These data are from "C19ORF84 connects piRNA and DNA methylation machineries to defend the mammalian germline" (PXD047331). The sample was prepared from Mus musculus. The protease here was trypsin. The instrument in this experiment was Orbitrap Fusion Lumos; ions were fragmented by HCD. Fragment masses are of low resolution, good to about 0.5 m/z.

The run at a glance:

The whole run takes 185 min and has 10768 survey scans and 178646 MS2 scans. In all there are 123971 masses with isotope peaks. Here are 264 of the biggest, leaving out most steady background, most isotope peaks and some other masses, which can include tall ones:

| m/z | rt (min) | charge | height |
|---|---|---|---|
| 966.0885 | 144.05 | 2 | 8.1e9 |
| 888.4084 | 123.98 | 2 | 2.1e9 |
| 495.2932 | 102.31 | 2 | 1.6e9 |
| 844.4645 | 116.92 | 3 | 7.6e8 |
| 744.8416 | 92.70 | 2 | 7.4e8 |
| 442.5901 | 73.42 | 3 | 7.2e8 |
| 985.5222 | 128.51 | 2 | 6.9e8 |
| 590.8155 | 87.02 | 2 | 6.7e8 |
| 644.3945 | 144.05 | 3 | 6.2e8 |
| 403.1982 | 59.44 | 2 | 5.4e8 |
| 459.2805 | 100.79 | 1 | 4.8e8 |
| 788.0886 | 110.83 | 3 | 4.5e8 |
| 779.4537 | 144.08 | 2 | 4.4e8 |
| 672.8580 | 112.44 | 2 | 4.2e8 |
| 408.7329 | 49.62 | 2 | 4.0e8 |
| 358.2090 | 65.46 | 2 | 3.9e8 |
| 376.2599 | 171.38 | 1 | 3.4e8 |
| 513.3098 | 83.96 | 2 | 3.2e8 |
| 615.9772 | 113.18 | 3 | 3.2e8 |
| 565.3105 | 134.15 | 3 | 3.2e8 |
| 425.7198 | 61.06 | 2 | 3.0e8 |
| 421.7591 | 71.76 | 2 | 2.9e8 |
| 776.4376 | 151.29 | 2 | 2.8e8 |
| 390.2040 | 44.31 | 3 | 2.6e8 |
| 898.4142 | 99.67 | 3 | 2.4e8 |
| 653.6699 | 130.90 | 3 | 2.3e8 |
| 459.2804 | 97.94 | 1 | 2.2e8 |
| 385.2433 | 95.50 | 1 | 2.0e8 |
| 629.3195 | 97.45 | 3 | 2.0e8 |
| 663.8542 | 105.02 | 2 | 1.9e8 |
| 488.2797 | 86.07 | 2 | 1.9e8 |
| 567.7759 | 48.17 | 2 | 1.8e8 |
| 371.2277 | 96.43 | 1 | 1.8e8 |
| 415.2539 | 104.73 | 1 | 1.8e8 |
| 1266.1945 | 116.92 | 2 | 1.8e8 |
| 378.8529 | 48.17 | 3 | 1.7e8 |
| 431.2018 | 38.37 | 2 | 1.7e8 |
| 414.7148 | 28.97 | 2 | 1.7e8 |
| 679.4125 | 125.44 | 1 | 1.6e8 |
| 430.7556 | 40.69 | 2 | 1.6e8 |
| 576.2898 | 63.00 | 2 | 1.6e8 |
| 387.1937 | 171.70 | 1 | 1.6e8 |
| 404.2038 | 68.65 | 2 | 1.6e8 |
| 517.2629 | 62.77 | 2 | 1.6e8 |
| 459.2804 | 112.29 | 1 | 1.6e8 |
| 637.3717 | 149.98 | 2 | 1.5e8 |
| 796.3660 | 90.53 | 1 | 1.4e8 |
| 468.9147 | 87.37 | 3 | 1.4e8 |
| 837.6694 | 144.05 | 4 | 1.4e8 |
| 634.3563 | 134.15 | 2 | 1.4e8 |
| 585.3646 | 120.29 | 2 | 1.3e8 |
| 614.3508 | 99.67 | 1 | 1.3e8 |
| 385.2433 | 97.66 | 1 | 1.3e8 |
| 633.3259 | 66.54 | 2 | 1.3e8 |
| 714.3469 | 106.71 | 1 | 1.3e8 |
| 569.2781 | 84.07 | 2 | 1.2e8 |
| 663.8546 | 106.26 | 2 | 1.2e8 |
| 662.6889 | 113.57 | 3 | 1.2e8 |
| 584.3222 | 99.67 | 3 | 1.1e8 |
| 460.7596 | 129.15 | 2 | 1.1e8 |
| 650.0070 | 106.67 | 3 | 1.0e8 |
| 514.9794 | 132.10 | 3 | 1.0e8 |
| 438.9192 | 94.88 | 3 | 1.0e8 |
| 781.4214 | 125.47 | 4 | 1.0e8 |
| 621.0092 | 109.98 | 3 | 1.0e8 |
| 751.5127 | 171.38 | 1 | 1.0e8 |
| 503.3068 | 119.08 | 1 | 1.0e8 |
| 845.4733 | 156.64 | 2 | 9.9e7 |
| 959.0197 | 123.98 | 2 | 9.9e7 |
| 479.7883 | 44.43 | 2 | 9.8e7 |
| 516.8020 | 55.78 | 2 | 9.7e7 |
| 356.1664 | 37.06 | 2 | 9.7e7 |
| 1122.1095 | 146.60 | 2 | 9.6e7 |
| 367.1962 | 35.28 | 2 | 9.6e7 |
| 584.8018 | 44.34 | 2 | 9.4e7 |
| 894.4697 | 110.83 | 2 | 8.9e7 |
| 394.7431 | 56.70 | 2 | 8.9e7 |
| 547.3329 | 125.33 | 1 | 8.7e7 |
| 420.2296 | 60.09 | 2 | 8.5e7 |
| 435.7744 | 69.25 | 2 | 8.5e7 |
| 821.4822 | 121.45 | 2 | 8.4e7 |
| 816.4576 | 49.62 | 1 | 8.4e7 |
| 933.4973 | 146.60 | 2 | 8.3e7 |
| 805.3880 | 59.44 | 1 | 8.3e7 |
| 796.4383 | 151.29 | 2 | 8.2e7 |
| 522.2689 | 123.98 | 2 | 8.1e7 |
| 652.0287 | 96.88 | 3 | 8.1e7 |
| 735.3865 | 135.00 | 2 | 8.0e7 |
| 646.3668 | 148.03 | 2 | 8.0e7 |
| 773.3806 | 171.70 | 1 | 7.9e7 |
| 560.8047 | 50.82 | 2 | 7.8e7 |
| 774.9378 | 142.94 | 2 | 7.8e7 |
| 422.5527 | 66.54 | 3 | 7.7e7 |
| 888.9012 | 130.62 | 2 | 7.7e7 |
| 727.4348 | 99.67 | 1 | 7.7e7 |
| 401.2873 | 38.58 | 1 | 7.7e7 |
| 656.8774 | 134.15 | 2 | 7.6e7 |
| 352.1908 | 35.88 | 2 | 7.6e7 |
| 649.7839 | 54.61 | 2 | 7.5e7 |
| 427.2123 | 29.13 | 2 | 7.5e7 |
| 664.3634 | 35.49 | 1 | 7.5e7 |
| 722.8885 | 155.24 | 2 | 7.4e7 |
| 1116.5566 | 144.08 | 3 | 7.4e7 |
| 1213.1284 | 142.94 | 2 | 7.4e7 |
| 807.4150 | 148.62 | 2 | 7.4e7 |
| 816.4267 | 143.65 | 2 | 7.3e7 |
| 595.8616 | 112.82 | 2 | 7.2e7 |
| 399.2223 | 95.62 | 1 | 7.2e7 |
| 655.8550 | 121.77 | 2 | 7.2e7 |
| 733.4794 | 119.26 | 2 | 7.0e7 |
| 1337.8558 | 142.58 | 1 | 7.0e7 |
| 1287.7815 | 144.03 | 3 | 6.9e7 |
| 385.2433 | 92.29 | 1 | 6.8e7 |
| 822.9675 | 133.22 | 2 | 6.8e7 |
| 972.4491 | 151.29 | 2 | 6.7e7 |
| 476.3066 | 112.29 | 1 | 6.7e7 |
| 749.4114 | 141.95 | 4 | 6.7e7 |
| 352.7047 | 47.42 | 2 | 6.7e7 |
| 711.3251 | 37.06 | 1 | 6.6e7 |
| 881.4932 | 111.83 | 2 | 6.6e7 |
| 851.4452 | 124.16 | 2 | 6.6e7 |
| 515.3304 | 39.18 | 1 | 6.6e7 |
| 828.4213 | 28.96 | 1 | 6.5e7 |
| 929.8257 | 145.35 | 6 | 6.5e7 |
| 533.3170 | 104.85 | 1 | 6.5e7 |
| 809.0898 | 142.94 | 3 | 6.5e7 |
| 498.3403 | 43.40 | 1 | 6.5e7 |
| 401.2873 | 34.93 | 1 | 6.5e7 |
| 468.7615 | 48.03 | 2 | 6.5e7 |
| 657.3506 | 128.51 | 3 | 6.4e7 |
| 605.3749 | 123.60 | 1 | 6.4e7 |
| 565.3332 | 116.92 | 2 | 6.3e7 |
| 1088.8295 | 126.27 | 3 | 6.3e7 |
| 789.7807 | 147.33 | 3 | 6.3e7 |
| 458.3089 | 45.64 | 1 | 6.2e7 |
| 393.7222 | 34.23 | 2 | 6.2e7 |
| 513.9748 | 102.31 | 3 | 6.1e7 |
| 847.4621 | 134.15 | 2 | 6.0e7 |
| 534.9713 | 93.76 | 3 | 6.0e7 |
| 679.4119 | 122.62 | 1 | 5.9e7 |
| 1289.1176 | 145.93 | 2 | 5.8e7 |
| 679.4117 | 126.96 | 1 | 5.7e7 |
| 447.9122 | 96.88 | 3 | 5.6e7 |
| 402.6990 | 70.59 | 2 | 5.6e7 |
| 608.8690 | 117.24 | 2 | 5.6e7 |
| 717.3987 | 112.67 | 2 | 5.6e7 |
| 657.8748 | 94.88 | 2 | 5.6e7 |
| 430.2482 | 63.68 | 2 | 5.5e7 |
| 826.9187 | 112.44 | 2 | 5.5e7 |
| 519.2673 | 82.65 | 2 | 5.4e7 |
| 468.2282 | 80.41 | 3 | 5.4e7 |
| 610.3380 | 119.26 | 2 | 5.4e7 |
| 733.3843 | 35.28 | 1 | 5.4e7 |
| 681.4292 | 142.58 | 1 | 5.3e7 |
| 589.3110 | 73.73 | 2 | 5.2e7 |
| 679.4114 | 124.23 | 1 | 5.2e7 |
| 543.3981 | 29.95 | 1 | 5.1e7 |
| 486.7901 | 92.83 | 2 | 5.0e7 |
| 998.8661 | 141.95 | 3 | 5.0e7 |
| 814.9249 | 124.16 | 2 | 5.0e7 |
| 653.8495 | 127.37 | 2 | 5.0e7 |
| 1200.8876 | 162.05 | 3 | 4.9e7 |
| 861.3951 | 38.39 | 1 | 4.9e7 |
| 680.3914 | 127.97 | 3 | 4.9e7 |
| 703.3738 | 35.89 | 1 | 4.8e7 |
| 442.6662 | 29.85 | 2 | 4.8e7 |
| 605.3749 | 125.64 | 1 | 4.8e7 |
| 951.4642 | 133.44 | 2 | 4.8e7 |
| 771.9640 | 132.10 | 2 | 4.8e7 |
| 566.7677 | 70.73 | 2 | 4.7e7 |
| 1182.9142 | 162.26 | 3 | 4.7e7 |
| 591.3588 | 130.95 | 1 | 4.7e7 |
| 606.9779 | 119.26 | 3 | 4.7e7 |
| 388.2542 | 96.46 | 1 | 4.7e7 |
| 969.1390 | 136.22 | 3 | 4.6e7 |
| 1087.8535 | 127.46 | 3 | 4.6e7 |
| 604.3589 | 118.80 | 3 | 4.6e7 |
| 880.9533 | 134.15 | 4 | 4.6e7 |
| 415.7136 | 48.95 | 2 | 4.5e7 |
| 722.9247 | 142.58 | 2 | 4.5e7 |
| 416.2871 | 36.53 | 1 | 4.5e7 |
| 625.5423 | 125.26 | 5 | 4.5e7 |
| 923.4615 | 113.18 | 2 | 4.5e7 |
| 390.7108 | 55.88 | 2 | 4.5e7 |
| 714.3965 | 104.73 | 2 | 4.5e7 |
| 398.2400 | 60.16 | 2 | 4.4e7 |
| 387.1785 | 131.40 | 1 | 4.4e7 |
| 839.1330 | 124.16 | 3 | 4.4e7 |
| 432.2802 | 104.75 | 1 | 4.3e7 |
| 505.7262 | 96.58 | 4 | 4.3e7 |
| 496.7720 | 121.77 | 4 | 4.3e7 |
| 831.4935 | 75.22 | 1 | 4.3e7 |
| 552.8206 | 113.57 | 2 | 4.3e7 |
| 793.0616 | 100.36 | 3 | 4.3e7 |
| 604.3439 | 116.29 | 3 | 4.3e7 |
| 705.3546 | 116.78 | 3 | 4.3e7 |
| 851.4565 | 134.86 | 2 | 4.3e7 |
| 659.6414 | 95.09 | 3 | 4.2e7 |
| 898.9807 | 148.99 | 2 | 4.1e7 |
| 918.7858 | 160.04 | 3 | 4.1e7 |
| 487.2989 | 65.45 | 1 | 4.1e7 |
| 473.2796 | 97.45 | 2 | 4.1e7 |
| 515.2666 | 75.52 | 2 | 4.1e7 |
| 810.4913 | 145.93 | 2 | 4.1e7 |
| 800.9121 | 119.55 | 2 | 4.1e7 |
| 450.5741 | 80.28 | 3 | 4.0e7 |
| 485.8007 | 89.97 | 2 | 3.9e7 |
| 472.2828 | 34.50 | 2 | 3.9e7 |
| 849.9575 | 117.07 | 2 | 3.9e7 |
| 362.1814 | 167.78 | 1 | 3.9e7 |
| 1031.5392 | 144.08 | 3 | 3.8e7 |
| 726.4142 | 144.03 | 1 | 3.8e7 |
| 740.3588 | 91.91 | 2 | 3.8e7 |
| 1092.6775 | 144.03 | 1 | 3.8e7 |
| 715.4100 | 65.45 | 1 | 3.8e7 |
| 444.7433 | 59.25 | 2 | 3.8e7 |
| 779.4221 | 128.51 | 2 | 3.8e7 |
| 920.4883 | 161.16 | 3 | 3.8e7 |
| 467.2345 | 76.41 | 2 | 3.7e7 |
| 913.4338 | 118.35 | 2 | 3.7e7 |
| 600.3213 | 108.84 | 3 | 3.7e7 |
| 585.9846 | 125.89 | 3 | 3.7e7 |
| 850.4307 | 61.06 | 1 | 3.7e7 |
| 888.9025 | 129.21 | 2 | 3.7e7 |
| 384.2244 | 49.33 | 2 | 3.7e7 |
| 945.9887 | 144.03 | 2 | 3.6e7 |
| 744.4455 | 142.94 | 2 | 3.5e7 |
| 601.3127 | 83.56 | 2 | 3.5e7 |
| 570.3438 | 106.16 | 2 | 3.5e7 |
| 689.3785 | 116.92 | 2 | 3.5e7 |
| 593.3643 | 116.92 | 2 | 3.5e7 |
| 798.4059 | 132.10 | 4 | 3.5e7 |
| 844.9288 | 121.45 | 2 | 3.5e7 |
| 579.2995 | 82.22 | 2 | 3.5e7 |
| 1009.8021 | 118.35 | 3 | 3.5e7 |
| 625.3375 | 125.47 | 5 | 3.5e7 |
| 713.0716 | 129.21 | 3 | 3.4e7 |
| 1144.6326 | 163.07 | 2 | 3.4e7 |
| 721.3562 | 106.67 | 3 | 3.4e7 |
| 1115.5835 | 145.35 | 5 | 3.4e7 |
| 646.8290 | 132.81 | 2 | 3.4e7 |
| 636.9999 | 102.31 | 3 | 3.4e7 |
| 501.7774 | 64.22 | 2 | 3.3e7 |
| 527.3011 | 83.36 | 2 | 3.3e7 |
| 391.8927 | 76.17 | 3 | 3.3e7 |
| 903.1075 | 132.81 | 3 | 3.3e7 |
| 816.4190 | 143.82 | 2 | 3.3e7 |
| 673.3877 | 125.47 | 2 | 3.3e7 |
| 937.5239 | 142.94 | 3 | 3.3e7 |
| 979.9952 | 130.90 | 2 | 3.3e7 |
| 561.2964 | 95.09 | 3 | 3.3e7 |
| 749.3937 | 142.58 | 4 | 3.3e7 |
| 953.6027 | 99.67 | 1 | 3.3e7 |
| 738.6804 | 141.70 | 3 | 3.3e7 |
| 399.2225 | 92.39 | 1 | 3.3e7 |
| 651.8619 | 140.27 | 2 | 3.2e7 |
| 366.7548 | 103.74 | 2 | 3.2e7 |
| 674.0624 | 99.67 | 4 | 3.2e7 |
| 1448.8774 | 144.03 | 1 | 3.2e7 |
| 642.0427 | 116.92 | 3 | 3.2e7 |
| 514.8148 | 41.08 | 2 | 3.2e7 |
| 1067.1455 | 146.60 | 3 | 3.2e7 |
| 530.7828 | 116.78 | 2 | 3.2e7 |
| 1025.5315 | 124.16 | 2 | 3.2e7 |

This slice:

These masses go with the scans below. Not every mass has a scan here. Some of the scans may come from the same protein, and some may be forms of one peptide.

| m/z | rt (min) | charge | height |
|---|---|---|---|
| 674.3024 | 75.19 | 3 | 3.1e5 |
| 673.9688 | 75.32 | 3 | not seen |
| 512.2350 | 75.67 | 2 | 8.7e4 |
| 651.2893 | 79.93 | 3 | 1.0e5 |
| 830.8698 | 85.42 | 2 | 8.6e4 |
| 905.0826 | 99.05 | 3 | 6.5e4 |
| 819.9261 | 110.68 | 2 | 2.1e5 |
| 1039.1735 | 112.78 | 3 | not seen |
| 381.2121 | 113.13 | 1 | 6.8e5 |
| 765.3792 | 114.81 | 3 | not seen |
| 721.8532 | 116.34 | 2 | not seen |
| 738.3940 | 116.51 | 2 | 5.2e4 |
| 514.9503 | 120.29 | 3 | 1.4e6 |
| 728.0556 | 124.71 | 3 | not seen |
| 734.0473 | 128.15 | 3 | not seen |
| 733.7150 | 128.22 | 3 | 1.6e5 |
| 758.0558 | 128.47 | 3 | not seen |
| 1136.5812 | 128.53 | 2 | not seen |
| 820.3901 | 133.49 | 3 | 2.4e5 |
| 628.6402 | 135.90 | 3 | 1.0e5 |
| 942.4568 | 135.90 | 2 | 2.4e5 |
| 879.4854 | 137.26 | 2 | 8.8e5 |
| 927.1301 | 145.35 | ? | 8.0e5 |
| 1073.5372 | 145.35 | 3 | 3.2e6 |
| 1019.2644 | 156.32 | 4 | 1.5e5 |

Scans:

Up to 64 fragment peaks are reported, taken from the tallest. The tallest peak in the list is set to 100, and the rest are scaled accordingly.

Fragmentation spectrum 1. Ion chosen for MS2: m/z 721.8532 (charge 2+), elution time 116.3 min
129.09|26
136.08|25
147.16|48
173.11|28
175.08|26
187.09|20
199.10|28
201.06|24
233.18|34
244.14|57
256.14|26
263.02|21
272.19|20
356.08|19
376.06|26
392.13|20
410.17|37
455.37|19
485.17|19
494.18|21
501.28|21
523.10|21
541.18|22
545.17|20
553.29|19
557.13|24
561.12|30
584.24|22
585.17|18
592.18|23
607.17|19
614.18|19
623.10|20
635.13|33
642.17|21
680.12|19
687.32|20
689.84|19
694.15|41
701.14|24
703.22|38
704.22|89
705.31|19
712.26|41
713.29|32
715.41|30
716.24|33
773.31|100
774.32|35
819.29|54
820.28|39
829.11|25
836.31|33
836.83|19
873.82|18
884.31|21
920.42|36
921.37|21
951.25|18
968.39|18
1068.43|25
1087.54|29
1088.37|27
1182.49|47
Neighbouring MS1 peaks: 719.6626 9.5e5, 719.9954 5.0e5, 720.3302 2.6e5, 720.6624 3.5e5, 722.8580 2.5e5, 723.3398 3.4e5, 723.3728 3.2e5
Peptide: FIDM[Oxidation]FPDSSLVR
Est. probability: 98%
Could also be: none in contention
From: ATP-dependent RNA helicase SUPV3L1, mitochondrial (Supv3l1, Q80YD1)
Peaks accounted for:
- y1, 175.08
- a2, 233.18
- y2-H2O, 256.14
- b3, 376.06
- b4, 523.10
- y5, 561.12
- a5, 642.17
- y7, 773.31
- y7 13C, 774.32
- y8, 920.42
- y8 13C, 921.37
- b8-H2O, 951.25
- y10, 1182.49

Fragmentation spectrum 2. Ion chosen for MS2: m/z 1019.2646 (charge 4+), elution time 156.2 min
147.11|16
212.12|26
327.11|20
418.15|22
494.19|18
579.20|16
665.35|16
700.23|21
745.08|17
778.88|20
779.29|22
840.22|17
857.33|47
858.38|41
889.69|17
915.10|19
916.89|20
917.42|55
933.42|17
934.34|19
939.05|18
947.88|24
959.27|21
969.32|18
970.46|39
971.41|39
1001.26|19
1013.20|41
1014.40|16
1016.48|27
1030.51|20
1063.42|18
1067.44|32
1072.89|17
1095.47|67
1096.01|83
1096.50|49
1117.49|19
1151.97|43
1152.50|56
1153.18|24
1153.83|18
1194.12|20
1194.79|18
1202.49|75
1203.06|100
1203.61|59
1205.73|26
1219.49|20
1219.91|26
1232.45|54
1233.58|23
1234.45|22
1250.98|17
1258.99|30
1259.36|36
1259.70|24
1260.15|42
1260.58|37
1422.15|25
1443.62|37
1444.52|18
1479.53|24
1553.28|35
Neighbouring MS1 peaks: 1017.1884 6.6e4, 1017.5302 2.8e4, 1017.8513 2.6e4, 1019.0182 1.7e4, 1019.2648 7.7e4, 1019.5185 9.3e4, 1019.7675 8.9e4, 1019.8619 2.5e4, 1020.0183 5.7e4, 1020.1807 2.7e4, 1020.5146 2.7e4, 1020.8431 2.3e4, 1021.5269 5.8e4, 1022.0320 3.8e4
Peptide: VGFNPNDIIFDPNILTIGTGM[Oxidation]EEHNLYAINFIHATR via the M+1 peak
Est. probability: 75%
Could also be: VGFNPNDIIFDPNILTIGTGM[Oxidation]EEHN[Deamidated]LYAINFIHATR (prob. 10%)
A deamidated peptide is hard to tell from a heavier isotope of the unmodified one.
From: Methionine synthase (Mtr, A6H5Y3)
Fragments explained for the first candidate:
- b4, 418.15
- y5-H2O, 579.20
- b12++, 665.35
- b14++, 778.88
- b8, 857.33
- y7, 858.38
- y25+++, 947.88
- b9, 970.46
- y8, 971.41
- y17++, 1016.48
- y18++, 1067.44
- y28+++, 1072.89
- y19++, 1096.01
- b10, 1117.49
- y20++, 1152.50
- y21++, 1203.06
- y32+++, 1219.49
- b11, 1232.45
- b11 13C, 1233.58
- y22++, 1259.36
- b13, 1443.62
- b13 13C, 1444.52

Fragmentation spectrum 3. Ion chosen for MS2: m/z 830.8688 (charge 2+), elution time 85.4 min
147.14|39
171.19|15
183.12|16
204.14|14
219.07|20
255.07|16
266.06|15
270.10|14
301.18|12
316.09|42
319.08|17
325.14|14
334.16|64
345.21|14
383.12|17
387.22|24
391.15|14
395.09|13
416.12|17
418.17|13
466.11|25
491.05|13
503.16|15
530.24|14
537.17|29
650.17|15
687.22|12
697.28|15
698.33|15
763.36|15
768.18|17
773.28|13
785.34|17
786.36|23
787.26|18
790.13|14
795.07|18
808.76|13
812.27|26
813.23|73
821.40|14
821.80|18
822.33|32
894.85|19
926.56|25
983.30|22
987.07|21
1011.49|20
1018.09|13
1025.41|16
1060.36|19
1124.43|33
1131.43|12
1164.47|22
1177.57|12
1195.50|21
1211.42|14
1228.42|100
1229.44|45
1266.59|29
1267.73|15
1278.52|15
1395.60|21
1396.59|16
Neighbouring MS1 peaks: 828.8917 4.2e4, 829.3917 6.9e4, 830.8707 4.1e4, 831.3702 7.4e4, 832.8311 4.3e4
Peptide: EGM[Oxidation]VPSGHSLLAM[Oxidation]DGQ
Est. probability: 99%
Could also be: none in contention
From: Tyrosine-protein phosphatase non-receptor type 9 (Ptpn9, O35239)
Peaks accounted for:
- y1, 147.14
- y2, 204.14
- b3-H2O, 316.09
- y3, 319.08
- b3, 334.16
- y4, 466.11
- b5, 530.24
- y5, 537.17
- y6, 650.17
- y7, 763.36
- parent-H2O++, 821.80
- b10, 1011.49
- b11, 1124.43
- y11, 1131.43
- b12-H2O, 1177.57
- b12, 1195.50
- y12-NH3, 1211.42
- y12, 1228.42
- y12 13C, 1229.44

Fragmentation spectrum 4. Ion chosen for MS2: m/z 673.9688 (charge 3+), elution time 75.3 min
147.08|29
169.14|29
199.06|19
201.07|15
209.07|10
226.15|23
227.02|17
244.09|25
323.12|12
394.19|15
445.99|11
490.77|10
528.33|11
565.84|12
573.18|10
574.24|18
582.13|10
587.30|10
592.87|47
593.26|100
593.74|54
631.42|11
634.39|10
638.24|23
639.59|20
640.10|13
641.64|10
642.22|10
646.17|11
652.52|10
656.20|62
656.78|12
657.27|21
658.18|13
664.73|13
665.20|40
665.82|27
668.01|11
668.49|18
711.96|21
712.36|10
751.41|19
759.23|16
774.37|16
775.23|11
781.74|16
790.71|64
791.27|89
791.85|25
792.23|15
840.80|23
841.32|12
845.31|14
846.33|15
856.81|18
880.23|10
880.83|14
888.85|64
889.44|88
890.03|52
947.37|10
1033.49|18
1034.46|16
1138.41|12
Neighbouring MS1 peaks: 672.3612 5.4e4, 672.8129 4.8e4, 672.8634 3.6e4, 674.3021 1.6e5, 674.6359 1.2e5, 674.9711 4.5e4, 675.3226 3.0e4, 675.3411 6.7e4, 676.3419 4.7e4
Peptide: ENPVGTFHC[Carbamidomethyl]SM[Oxidation]SPGNLEK
Est. probability: 99%
Could also be: none in contention
From: Tyrosine-protein phosphatase non-receptor type 9 (Ptpn9, O35239)
Peaks accounted for:
- y1, 147.08
- b2-H2O, 226.15
- b2, 244.09
- b3-H2O, 323.12
- y16+++, 593.26
- y11++, 638.24
- parent-H2O+++, 668.01
- y12++, 711.96
- b14++, 759.23
- y14++, 791.27
- y15++, 840.80
- y16++, 888.85
- y10, 1138.41

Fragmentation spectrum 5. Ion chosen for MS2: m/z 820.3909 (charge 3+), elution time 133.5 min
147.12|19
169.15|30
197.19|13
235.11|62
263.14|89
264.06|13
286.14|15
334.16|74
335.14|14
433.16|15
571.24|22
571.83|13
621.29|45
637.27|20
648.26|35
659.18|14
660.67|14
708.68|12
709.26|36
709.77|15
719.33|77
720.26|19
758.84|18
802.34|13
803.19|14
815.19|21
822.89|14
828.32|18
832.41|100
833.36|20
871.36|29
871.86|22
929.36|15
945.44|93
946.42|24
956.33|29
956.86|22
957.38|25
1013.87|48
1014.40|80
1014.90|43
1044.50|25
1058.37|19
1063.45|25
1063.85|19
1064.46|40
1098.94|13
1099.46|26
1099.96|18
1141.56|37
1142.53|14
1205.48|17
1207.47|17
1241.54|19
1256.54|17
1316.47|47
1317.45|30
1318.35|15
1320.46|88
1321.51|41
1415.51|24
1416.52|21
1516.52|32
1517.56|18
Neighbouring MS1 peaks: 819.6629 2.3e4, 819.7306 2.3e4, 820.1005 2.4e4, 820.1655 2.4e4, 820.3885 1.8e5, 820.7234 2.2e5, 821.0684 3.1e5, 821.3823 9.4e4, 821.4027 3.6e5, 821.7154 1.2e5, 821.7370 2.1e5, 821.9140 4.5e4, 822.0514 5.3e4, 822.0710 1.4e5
Peptide: DFAVDGLVNIVGGC[Carbamidomethyl]C[Carbamidomethyl]GSTPDHIR
Est. probability: 90%
Could also be: none in contention
From: Methionine synthase (Mtr, A6H5Y3)
Peaks accounted for:
- a2, 235.11
- b2, 263.14
- b3, 334.16
- b4, 433.16
- y5, 637.27
- y12++, 659.18
- y13++, 708.68
- b14++, 709.26
- y16++, 871.36
- y18++, 956.33
- y19++, 1014.40
- b10, 1044.50
- y20++, 1063.45
- y21++, 1099.46
- y11-H2O, 1241.54
- y12, 1316.47
- y12 13C, 1317.45
- y13, 1415.51
- y13 13C, 1416.52

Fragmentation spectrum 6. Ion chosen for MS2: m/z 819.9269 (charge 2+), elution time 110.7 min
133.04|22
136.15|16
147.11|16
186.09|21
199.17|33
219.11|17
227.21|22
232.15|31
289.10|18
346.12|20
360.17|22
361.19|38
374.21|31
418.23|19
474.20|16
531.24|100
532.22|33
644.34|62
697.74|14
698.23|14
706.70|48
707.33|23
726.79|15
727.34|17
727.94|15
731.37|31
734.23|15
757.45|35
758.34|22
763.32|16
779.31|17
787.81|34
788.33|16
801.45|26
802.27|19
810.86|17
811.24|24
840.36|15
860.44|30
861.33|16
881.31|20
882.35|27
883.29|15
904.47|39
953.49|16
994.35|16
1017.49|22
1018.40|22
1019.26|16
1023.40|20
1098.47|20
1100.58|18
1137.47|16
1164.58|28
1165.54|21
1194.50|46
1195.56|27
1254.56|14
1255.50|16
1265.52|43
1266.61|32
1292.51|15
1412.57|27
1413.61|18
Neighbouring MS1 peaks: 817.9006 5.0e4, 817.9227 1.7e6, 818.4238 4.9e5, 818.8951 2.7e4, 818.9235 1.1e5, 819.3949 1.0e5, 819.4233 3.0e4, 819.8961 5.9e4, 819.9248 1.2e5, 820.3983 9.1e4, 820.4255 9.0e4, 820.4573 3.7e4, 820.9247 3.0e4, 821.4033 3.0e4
Peptide: LIM[Oxidation]AGNYEEALSIAK
Est. probability: 99%
Could also be: none in contention
From: Methionine synthase (Mtr, A6H5Y3)
Peaks accounted for:
- y1, 147.11
- a2, 199.17
- b2, 227.21
- a3, 346.12
- b3, 374.21
- y4, 418.23
- a5, 474.20
- y5, 531.24
- y5 13C, 532.22
- y13++, 706.70
- y7, 731.37
- y14++, 763.32
- b7, 779.31
- parent-H2O++, 810.86
- y8, 860.44
- y8 13C, 861.33
- y9, 1023.40
- y10, 1137.47
- y11, 1194.50
- y11 13C, 1195.56
- y12, 1265.52
- y12 13C, 1266.61
- y13, 1412.57
- y13 13C, 1413.61

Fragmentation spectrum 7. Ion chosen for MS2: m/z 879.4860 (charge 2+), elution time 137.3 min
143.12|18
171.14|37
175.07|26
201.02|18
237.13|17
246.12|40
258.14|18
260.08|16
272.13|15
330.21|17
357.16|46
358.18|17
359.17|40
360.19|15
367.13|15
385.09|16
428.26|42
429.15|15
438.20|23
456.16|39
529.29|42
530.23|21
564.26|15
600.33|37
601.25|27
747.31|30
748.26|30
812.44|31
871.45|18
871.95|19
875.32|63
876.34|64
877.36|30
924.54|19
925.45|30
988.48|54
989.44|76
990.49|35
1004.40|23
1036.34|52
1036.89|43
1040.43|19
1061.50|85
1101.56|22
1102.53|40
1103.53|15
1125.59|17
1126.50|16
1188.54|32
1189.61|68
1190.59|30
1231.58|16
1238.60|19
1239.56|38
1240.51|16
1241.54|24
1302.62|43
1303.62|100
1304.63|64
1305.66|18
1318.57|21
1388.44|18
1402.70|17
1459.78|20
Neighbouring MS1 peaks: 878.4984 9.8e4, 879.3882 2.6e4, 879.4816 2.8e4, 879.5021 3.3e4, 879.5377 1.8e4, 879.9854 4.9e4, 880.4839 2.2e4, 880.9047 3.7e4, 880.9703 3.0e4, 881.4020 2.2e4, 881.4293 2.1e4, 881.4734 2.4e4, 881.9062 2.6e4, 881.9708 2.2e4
Peptide: VAEGVNSLLQM[Oxidation]AGLLAR
Est. probability: 99%
Could also be: none in contention
From: Replication factor C subunit 2 (Rfc2, Q9WUK4)
Peaks accounted for:
- a2, 143.12
- b2, 171.14
- y1, 175.07
- y2, 246.12
- a3, 272.13
- b4, 357.16
- y3, 359.17
- b5-H2O, 438.20
- b5, 456.16
- y5, 529.29
- y6, 600.33
- y7, 747.31
- parent-NH3++, 871.45
- y8, 875.32
- y9, 988.48
- y10, 1101.56
- y11, 1188.54
- y12, 1302.62

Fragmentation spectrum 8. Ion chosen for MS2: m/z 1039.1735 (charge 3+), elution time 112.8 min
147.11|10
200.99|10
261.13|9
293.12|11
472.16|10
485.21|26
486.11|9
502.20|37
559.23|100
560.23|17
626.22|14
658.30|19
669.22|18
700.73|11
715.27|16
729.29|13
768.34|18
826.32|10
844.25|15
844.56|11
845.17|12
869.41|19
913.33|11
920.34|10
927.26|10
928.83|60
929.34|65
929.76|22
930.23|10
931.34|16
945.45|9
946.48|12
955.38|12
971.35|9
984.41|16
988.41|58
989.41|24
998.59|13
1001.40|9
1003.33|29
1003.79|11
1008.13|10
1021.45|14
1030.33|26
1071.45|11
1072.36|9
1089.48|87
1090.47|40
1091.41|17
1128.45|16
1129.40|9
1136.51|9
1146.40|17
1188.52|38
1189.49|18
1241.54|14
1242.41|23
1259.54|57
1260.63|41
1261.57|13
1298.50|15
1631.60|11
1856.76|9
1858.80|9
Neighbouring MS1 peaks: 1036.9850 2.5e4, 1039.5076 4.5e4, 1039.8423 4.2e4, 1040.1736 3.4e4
Peptide: VTAAEATAETGSGLPGAGSDLAVTGSDAVGPGSGGK
Est. probability: 99%
Could also be: none in contention
From: A-kinase anchoring protein 17A (Akap17a, A0AAA9WW07)
Peaks accounted for:
- y1, 147.11
- b2, 200.99
- y3, 261.13
- b5, 472.16
- y6-NH3, 485.21
- y6-NH3 13C, 486.11
- y6, 502.20
- y7, 559.23
- y7 13C, 560.23
- b7-H2O, 626.22
- y8, 658.30
- b8, 715.27
- y9, 729.29
- b9-H2O or y10-H2O, 826.32
- b9 or y10, 844.25
- y11-H2O, 913.33
- y22++ or b21++, 928.83
- y11, 931.34
- b10, 945.45
- b22-H2O++, 955.38
- y12-NH3, 971.35
- b11-H2O, 984.41
- y12, 988.41
- y12 13C, 989.41
- b12-H2O or y13-H2O, 1071.45
- y13 or b12, 1089.48
- b13-H2O, 1128.45
- b13-H2O 13C, 1129.40
- y27++ or b26++, 1136.51
- b13, 1146.40
- y14, 1188.52
- y14 13C, 1189.49
- b14-H2O or y15-H2O, 1241.54
- y15 or b14, 1259.54
- b30-H2O++, 1298.50
- y19, 1631.60
- y22 or b21, 1856.76

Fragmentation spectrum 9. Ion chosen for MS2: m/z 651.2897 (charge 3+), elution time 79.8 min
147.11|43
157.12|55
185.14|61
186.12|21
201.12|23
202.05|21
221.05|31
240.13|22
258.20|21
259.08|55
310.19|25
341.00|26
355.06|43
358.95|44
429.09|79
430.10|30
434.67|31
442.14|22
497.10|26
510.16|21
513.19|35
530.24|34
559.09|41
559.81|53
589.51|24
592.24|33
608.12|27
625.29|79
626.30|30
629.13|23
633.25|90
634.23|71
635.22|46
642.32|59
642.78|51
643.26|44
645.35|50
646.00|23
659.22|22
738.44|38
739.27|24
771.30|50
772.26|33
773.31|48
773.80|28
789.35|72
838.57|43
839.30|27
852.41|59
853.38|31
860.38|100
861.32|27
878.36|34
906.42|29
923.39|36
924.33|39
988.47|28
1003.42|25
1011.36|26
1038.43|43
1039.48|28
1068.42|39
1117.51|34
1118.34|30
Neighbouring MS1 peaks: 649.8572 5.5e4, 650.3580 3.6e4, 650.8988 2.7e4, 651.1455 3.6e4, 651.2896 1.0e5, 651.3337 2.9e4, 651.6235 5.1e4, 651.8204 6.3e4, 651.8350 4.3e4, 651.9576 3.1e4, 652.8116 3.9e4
Peptide: EM[Oxidation]IQHC[Carbamidomethyl]VDANIDEAYK
Est. probability: 99%
Could also be: none in contention
From: Replication factor C subunit 2 (Rfc2, Q9WUK4)
Peaks accounted for:
- y1, 147.11
- y2, 310.19
- y4, 510.16
- b10++ or y5-NH3, 608.12
- y5, 625.29
- y5 13C, 626.30
- parent-H2O+++, 645.35
- y6, 738.44
- y6 13C, 739.27
- y14++, 838.57
- y7, 852.41
- y7 13C, 853.38
- y8-NH3, 906.42
- y8, 923.39
- b8-H2O, 1011.36
- y9, 1038.43
- y9 13C, 1039.48

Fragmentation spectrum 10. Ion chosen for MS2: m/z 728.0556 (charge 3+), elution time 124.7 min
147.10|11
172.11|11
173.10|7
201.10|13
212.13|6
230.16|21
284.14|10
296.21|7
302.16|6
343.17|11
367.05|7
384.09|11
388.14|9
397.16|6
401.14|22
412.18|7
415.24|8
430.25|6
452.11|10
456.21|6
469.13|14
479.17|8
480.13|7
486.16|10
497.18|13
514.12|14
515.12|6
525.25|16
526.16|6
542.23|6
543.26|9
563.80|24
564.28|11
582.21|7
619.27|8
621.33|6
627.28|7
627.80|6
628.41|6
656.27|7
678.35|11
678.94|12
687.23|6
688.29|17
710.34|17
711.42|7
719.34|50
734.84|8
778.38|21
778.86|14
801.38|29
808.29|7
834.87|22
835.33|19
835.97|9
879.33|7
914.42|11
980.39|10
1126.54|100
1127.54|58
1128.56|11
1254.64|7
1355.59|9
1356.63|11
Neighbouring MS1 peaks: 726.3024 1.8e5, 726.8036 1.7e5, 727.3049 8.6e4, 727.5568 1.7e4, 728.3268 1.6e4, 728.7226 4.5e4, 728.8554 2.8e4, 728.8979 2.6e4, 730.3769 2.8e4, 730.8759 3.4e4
Peptide: GNNDILSITQPDIIYQIHK
Est. probability: 99%
Could also be: none in contention
From: Methionine synthase (Mtr, A6H5Y3)
Peaks accounted for:
- y1, 147.10
- b2, 172.11
- b4++, 201.10
- y2, 284.14
- b4-NH3, 384.09
- y3, 397.16
- b4 or y6++, 401.14
- a5, 486.16
- b5-NH3, 497.18
- b5, 514.12
- b5 13C, 515.12
- y4, 525.25
- y4 13C, 526.16
- y9++, 563.80
- y10-NH3++ or y10-H2O++, 619.27
- b6, 627.28
- y10++, 627.80
- y11++, 678.35
- y5, 688.29
- y12++, 734.84
- y13++, 778.38
- y6, 801.38
- y14++, 834.87
- y7, 914.42
- y9, 1126.54
- y9 13C, 1127.54
- y10, 1254.64
- y11, 1355.59

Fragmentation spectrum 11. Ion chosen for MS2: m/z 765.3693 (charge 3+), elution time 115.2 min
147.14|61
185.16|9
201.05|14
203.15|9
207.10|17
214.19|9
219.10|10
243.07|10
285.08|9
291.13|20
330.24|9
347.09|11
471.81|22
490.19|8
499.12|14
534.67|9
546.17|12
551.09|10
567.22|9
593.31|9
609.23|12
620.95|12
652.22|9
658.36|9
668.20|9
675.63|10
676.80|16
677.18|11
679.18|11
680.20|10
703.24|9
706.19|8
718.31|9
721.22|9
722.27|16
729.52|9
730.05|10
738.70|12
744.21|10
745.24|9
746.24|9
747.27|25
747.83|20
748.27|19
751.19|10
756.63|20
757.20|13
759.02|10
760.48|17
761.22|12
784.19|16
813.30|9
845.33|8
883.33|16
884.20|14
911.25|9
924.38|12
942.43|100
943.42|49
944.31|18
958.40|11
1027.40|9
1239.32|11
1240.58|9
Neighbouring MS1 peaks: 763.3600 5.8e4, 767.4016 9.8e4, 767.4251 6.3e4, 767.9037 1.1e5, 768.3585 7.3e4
Peptide: FGM[Oxidation]DM[Oxidation]GIVNAGNLPVYDAIHK
Est. probability: 90%
Could also be: none in contention
From: Methionine synthase (Mtr, A6H5Y3)
Peaks accounted for:
- y1, 147.14
- b10++, 534.67
- b13++, 676.80
- y13++, 706.19
- y6, 746.24
- b7, 784.19
- y7, 845.33
- b8, 883.33
- y8-H2O, 924.38
- y8, 942.43
- y8 13C, 943.42
- b12, 1239.32

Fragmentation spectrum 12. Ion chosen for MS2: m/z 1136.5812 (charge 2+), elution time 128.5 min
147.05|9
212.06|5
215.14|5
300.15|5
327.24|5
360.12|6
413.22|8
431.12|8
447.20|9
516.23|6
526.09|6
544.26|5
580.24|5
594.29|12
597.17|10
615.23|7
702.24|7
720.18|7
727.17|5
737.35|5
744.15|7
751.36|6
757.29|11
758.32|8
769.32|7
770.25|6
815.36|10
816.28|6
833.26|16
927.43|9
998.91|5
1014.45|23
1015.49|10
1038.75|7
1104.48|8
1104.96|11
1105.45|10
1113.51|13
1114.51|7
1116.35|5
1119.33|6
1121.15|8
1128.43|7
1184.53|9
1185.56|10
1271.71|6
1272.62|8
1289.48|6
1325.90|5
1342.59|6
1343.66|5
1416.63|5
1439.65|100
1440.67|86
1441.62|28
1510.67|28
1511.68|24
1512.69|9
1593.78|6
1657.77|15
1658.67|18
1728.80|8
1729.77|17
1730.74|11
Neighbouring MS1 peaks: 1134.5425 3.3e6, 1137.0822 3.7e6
Peptide: LTESLAM[Oxidation]APASAVSGLYFSNVK
Est. probability: 99%
Could also be: none in contention
From: Methionine synthase (Mtr, A6H5Y3)
Peaks accounted for:
- y1, 147.05
- b2, 215.14
- y3, 360.12
- b4-H2O, 413.22
- b4, 431.12
- y4, 447.20
- a5, 516.23
- b5-H2O, 526.09
- b5, 544.26
- y5, 594.29
- b6-H2O, 597.17
- b6, 615.23
- b7-H2O, 744.15
- y6, 757.29
- b8-H2O, 815.36
- b8, 833.26
- y8, 927.43
- y9, 1014.45
- y9 13C, 1015.49
- y10, 1113.51
- y10 13C, 1114.51
- y11, 1184.53
- y12, 1271.71
- y13, 1342.59
- y13 13C, 1343.66
- y14, 1439.65
- y14 13C, 1440.67
- y15, 1510.67
- y15 13C, 1511.68
- y16, 1657.77
- y16 13C, 1658.67
- y17, 1728.80

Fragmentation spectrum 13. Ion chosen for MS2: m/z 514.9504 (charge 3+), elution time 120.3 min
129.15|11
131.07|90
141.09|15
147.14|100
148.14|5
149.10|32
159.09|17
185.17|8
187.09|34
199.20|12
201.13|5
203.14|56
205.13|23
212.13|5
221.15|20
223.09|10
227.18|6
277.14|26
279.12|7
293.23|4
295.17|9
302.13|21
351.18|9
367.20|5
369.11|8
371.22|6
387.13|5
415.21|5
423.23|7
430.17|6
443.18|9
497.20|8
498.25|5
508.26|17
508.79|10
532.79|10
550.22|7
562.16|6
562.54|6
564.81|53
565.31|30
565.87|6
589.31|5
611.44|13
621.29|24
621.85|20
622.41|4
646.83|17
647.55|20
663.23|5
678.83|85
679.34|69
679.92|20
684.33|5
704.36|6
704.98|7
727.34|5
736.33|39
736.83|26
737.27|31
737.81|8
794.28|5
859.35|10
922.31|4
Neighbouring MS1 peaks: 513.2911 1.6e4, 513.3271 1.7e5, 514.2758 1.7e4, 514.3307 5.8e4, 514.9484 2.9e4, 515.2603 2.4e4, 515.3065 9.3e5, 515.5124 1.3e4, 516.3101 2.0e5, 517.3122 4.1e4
Peptide: ADDLLRPVLDM[Oxidation]LR
Est. probability: 99%
Could also be: none in contention
From: A-kinase anchoring protein 17A (Akap17a, A0AAA9WW07)
Peaks accounted for:
- a2, 159.09
- b2, 187.09
- b3, 302.13
- b4, 415.21
- y7++, 430.17
- b9++, 497.20
- y8++, 508.26
- y4, 550.22
- y9++, 564.81
- y10++, 621.29
- y5, 663.23
- y11++, 678.83
- b6, 684.33
- y12++, 736.33
- y7, 859.35

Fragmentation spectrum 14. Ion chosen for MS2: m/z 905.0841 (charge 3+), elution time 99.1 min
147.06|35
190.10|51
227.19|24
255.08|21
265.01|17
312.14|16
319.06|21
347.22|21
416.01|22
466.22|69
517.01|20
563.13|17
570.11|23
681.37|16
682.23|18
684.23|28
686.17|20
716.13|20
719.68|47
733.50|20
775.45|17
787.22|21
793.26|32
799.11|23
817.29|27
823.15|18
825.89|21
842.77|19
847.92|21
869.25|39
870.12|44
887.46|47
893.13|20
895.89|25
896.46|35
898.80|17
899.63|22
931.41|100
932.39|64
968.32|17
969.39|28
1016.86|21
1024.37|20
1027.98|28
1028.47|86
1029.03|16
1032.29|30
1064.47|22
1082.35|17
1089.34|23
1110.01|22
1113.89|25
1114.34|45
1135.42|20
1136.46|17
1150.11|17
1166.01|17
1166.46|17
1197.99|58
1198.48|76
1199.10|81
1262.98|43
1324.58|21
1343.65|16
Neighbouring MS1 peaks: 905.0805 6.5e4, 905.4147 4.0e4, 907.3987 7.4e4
Peptide: [Acetyl]-M[Oxidation]EPATAPRPDM[Oxidation]APELTPEEEQATK
Est. probability: 90%
Could also be: none in contention
From: Tyrosine-protein phosphatase non-receptor type 9 (Ptpn9, O35239)
Peaks accounted for:
- y1, 147.06
- b1, 190.10
- b2 or y3, 319.06
- b3, 416.01
- y8++, 466.22
- y9++, 517.01
- b5-H2O, 570.11
- y7-NH3, 817.29
- y8, 931.41
- y8 13C, 932.39
- y18++, 1028.47
- y9, 1032.29
- y20++, 1114.34
- b21++ or y22++, 1197.99
- y23++, 1262.98
- b12-H2O, 1324.58

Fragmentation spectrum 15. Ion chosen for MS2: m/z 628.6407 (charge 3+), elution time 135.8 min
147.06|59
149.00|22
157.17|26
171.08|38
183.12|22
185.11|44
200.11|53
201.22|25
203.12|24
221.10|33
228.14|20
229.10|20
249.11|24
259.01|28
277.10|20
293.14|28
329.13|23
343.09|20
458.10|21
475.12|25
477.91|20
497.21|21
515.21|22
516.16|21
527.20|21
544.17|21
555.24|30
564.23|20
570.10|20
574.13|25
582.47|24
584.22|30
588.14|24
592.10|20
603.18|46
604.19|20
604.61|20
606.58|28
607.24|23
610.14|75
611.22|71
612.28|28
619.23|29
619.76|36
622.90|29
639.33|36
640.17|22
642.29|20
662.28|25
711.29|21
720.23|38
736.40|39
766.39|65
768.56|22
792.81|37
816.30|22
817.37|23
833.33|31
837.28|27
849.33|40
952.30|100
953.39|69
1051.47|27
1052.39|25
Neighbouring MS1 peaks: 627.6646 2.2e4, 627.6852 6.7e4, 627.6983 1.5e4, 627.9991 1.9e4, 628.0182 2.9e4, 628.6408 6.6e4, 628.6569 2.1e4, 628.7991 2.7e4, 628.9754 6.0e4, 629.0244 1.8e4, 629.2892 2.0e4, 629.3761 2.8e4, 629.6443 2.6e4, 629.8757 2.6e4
Peptide: NITFDELVDAYQEQAK
Est. probability: 99%
Could also be: none in contention
From: Methionine synthase (Mtr, A6H5Y3)
Peaks accounted for:
- y1, 147.06
- a2 or y2-H2O, 200.11
- b2, 228.14
- b3, 329.13
- y4, 475.12
- b9-H2O++, 515.21
- y5, 603.18
- y5 13C, 604.19
- parent-H2O+++, 622.90
- b6, 720.23
- y6, 766.39
- b7-NH3, 816.30
- b7, 833.33
- y7, 837.28
- y8, 952.30
- y8 13C, 953.39
- y9, 1051.47

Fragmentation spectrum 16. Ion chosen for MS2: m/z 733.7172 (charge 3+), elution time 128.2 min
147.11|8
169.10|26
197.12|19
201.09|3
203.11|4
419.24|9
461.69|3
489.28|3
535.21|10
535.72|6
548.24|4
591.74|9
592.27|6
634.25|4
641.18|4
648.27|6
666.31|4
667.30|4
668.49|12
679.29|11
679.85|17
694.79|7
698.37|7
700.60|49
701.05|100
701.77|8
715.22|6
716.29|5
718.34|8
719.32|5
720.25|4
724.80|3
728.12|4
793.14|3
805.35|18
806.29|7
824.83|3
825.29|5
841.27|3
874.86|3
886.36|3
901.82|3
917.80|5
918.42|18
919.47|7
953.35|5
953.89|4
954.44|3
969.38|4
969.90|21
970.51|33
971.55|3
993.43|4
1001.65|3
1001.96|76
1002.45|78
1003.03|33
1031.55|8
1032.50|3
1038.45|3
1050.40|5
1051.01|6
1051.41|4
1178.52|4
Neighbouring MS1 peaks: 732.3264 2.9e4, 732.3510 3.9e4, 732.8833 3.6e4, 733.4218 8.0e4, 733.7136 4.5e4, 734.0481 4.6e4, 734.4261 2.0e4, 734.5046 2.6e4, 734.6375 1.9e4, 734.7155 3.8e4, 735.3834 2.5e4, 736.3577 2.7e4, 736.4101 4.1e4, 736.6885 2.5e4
Peptide: VPPASVFEGHM[Oxidation]LLSGLEPFR
Est. probability: 99%
Could also be: none in contention
From: Methionine synthase (Mtr, A6H5Y3)
Peaks accounted for:
- a2, 169.10
- b2, 197.12
- y3, 419.24
- y4, 548.24
- y18+++, 668.49
- b7, 698.37
- y19+++, 701.05
- y6, 718.34
- y7, 805.35
- y7 13C, 806.29
- y14++, 824.83
- y8, 918.42
- y8 13C, 919.47
- y17++, 953.35
- y18++, 1002.45
- y9, 1031.55
- y9 13C, 1032.50
- y10, 1178.52

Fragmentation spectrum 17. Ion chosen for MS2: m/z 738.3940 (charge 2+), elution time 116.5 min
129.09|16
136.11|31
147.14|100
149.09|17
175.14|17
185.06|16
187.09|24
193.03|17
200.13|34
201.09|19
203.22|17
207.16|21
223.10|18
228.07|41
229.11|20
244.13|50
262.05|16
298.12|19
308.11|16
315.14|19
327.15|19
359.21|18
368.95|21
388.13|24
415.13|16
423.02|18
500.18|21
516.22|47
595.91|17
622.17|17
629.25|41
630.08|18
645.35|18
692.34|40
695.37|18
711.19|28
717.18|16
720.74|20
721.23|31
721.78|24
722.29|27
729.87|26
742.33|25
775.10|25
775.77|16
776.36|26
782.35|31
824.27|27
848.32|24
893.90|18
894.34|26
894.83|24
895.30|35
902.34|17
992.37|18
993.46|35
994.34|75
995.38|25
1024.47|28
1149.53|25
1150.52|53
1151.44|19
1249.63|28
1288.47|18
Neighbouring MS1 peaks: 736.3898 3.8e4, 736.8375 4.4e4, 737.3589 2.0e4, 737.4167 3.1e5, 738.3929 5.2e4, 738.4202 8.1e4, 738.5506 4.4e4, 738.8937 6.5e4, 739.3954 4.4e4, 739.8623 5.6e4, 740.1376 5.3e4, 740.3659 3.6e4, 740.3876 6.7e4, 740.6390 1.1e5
Peptide: NIVGVVLAC[Carbamidomethyl]NNFR
Est. probability: 90%
Could also be: none in contention
From: Methionine synthase (Mtr, A6H5Y3)
Peaks accounted for:
- y1, 175.14
- a2, 200.13
- b2, 228.07
- b3, 327.15
- y5-H2O, 692.34
- b7, 695.37
- y7, 894.34
- y8, 993.46
- y10, 1149.53

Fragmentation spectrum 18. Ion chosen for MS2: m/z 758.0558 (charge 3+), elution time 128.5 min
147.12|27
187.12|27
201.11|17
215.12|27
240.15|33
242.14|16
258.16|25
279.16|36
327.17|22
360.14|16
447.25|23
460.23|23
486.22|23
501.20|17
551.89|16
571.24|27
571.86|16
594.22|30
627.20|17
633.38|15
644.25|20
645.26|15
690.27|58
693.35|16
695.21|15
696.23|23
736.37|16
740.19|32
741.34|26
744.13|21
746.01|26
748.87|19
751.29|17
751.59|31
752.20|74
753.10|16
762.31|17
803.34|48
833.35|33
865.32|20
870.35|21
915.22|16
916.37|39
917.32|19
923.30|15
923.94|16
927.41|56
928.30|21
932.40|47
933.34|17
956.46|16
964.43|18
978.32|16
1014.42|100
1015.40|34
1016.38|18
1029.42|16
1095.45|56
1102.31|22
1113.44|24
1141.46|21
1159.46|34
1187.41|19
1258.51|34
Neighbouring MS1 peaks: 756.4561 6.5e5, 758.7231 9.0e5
The same neutral mass as scan 12, at another charge and at about the same time. Recurring here: that scan's b8, y1, y3, y4, y5, y8, y9 and y10.
Peptide: LTESLAM[Oxidation]APASAVSGLYFSNVK
Est. probability: 99%
Could also be: none in contention
From: Methionine synthase (Mtr, A6H5Y3)
Peaks accounted for:
- y1, 147.12
- a2, 187.12
- b2, 215.12
- y3, 360.14
- y4, 447.25
- b12-H2O++, 571.24
- y5, 594.22
- y12-H2O++, 627.20
- parent-H2O+++, 752.20
- b7, 762.31
- b8, 833.35
- y17++, 865.32
- y7, 870.35
- y8, 927.41
- y8 13C, 928.30
- y9, 1014.42
- y9 13C, 1015.40
- y20++, 1029.42
- y10-H2O, 1095.45
- y10, 1113.44
- b12-H2O, 1141.46
- b12, 1159.46
- b13, 1258.51

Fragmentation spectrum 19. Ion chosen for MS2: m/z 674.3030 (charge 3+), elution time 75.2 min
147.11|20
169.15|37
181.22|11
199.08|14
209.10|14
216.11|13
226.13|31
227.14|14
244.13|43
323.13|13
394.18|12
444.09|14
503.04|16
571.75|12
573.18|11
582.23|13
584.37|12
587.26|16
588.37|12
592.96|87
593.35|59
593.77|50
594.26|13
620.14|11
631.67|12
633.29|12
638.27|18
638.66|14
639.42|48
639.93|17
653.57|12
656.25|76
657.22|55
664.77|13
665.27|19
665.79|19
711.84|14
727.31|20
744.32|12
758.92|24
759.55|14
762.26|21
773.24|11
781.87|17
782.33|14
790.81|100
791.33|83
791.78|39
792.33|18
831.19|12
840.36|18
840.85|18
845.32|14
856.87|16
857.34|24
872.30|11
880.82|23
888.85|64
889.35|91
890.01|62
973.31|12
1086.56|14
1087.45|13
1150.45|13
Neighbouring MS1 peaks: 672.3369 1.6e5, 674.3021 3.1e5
Peptide: ENPVGTFHC[Carbamidomethyl]SM[Oxidation]SPGNLEK via the M+1 peak
Est. probability: 99%
Could also be: none in contention
From: Tyrosine-protein phosphatase non-receptor type 9 (Ptpn9, O35239)
Peaks accounted for:
- y1, 147.11
- a2, 216.11
- b2-H2O, 226.13
- b2, 244.13
- b3-H2O, 323.13
- y16+++, 592.96
- y11++, 638.27
- y12++, 711.84
- b7-H2O or y7-NH3, 727.31
- y7, 744.32
- b14++, 759.55
- y13++, 762.26
- y14++, 790.81
- y15++, 840.85
- y16++, 889.35

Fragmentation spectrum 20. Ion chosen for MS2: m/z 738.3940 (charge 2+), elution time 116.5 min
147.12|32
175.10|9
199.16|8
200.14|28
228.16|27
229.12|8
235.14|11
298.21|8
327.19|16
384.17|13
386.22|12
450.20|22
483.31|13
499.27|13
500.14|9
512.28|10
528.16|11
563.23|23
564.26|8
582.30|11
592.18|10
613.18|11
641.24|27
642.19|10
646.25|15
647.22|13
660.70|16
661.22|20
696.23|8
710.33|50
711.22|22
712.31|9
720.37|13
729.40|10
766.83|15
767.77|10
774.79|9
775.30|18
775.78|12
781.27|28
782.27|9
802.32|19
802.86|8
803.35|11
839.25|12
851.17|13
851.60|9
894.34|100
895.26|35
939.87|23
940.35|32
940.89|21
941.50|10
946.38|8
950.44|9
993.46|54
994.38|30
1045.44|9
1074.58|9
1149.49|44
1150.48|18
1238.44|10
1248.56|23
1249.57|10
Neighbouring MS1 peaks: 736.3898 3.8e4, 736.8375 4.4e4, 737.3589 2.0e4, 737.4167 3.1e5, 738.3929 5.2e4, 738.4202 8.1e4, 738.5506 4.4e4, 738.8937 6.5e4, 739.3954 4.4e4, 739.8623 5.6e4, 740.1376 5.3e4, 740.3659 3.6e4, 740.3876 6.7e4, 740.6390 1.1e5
The same precursor as scan 17 and at about the same time. The peaks in common include scan 17's b2, b3, y1, y7, y8 and y10.
Peptide: NIVGVVLAC[Carbamidomethyl]NNFR
Est. probability: 99%
Could also be: none in contention
From: Methionine synthase (Mtr, A6H5Y3)
Peaks accounted for:
- y1, 175.10
- a2, 200.14
- b2, 228.16
- b3, 327.19
- b4, 384.17
- b5, 483.31
- b6, 582.30
- y5, 710.33
- y5 13C, 711.22
- parent-H2O++, 729.40
- y6, 781.27
- y6 13C, 782.27
- y7, 894.34
- y7 13C, 895.26
- y8, 993.46
- y8 13C, 994.38
- y10, 1149.49
- y10 13C, 1150.48
- y11, 1248.56
- y11 13C, 1249.57

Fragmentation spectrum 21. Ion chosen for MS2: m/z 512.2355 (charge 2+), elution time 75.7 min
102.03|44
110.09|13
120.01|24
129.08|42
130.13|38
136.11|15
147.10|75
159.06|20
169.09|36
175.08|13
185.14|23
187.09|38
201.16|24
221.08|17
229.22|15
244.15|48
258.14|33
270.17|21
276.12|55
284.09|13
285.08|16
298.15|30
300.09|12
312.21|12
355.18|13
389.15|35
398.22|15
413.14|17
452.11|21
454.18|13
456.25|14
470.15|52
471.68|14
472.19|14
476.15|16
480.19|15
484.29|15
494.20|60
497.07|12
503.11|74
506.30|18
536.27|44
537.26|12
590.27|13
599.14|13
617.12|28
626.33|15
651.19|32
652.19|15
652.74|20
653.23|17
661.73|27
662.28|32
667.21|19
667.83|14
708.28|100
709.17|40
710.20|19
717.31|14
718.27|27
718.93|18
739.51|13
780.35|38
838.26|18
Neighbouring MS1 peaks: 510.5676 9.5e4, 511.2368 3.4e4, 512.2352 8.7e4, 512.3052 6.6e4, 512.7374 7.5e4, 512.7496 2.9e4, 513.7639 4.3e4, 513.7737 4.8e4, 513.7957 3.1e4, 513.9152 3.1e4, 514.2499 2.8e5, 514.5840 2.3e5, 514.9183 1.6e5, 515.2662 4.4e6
Peptide: EGEGDFLEK
Est. probability: 99%
Could also be: none in contention
From: Methionine synthase (Mtr, A6H5Y3)
Peaks accounted for:
- a1, 102.03
- Imm-F, 120.01
- y1-H2O, 129.08
- y1, 147.10
- a2, 159.06
- b2-H2O, 169.09
- b2, 187.09
- y2, 276.12
- b3-H2O, 298.15
- b4-H2O or y6++, 355.18
- y3, 389.15
- b5-H2O, 470.15
- parent-H2O++, 503.11
- y4, 536.27
- y4 13C, 537.26
- b6-H2O, 617.12
- y5, 651.19
- y5 13C, 652.19
- y6, 708.28
- y6 13C, 709.17

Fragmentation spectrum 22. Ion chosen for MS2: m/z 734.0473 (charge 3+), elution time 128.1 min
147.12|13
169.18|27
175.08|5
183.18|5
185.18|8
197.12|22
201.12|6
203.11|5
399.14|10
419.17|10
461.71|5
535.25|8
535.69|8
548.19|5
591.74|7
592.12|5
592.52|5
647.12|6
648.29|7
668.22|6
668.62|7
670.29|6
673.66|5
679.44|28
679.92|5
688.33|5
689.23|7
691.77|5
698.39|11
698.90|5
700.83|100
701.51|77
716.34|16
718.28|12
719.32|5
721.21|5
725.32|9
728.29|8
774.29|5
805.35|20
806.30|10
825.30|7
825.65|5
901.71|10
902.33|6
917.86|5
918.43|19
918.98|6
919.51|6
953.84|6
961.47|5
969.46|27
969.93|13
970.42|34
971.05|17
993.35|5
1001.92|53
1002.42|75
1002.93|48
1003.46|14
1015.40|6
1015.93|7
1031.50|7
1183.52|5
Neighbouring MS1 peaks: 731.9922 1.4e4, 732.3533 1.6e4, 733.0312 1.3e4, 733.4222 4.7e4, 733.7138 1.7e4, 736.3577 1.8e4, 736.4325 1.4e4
Peptide: VPPASVFEGHM[Oxidation]LLSGLEPFR via the M+1 peak
Est. probability: 99%
Could also be: none in contention
From: Methionine synthase (Mtr, A6H5Y3)
Peaks accounted for:
- a2, 169.18
- y1, 175.08
- b2, 197.12
- y3, 419.17
- y4, 548.19
- a7, 670.29
- b7, 698.39
- y19+++, 700.83
- y6, 718.28
- y6 13C, 719.32
- y7, 805.35
- y7 13C, 806.30
- y16++, 917.86
- y8, 918.43
- y18++, 1002.42
- y9, 1031.50

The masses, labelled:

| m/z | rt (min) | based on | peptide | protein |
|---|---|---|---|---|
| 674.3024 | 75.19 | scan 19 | ENPVGTFHC[Carbamidomethyl]SM[Oxidation]SPGNLEK via the M+1 peak | Ptpn9 |
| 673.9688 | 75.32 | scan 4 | ENPVGTFHC[Carbamidomethyl]SM[Oxidation]SPGNLEK | Ptpn9 |
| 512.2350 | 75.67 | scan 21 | EGEGDFLEK | Mtr |
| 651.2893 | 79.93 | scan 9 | EM[Oxidation]IQHC[Carbamidomethyl]VDANIDEAYK | Rfc2 |
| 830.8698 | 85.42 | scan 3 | EGM[Oxidation]VPSGHSLLAM[Oxidation]DGQ | Ptpn9 |
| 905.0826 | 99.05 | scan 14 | [Acetyl]-M[Oxidation]EPATAPRPDM[Oxidation]APELTPEEEQATK | Ptpn9 |
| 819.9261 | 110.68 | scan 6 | LIM[Oxidation]AGNYEEALSIAK | Mtr |
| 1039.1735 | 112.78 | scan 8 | VTAAEATAETGSGLPGAGSDLAVTGSDAVGPGSGGK | Akap17a |
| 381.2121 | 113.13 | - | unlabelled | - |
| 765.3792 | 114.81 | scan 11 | FGM[Oxidation]DM[Oxidation]GIVNAGNLPVYDAIHK | Mtr |
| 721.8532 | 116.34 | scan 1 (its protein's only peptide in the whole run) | FIDM[Oxidation]FPDSSLVR | Supv3l1 (rests on one peptide) |
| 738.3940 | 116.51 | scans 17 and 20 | NIVGVVLAC[Carbamidomethyl]NNFR | Mtr |
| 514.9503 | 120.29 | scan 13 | ADDLLRPVLDM[Oxidation]LR | Akap17a |
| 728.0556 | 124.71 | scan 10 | GNNDILSITQPDIIYQIHK | Mtr |
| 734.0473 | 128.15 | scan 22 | VPPASVFEGHM[Oxidation]LLSGLEPFR via the M+1 peak | Mtr |
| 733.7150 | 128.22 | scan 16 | VPPASVFEGHM[Oxidation]LLSGLEPFR | Mtr |
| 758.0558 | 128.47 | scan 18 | LTESLAM[Oxidation]APASAVSGLYFSNVK | Mtr |
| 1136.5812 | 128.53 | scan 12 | LTESLAM[Oxidation]APASAVSGLYFSNVK | Mtr |
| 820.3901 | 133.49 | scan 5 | DFAVDGLVNIVGGC[Carbamidomethyl]C[Carbamidomethyl]GSTPDHIR | Mtr |
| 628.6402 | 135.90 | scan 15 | NITFDELVDAYQEQAK | Mtr |
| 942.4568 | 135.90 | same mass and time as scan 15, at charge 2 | NITFDELVDAYQEQAK | Mtr |
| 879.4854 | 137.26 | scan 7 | VAEGVNSLLQM[Oxidation]AGLLAR | Rfc2 |
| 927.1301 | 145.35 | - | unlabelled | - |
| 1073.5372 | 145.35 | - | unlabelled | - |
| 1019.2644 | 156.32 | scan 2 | VGFNPNDIIFDPNILTIGTGM[Oxidation]EEHNLYAINFIHATR via the M+1 peak (uncertain) | Mtr |

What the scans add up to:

- Scans 2, 5, 6, 10, 11, 12, 15, 16, 17, 18, 20, 21 and 22: 10 peptides of Methionine synthase (Mtr, A6H5Y3). These scans cover residues 52-70, 153-168, 298-320, 333-352, 377-391, 464-472, 515-550, 593-613, 778-790 and 1191-1212 of its 1253 residues.
- Scans 3, 4, 14 and 19: 3 peptides of Tyrosine-protein phosphatase non-receptor type 9 (Ptpn9, O35239). These scans cover residues 1-24, 313-330 and 578-593 of its 593 residues.
- Scans 7 and 9: 2 peptides of Replication factor C subunit 2 (Rfc2, Q9WUK4). These scans cover residues 260-275 and 322-338 of its 349 residues.
- Scans 8 and 13: 2 peptides of A-kinase anchoring protein 17A (Akap17a, A0AAA9WW07). These scans cover residues 526-538 and 545-580 of its 717 residues.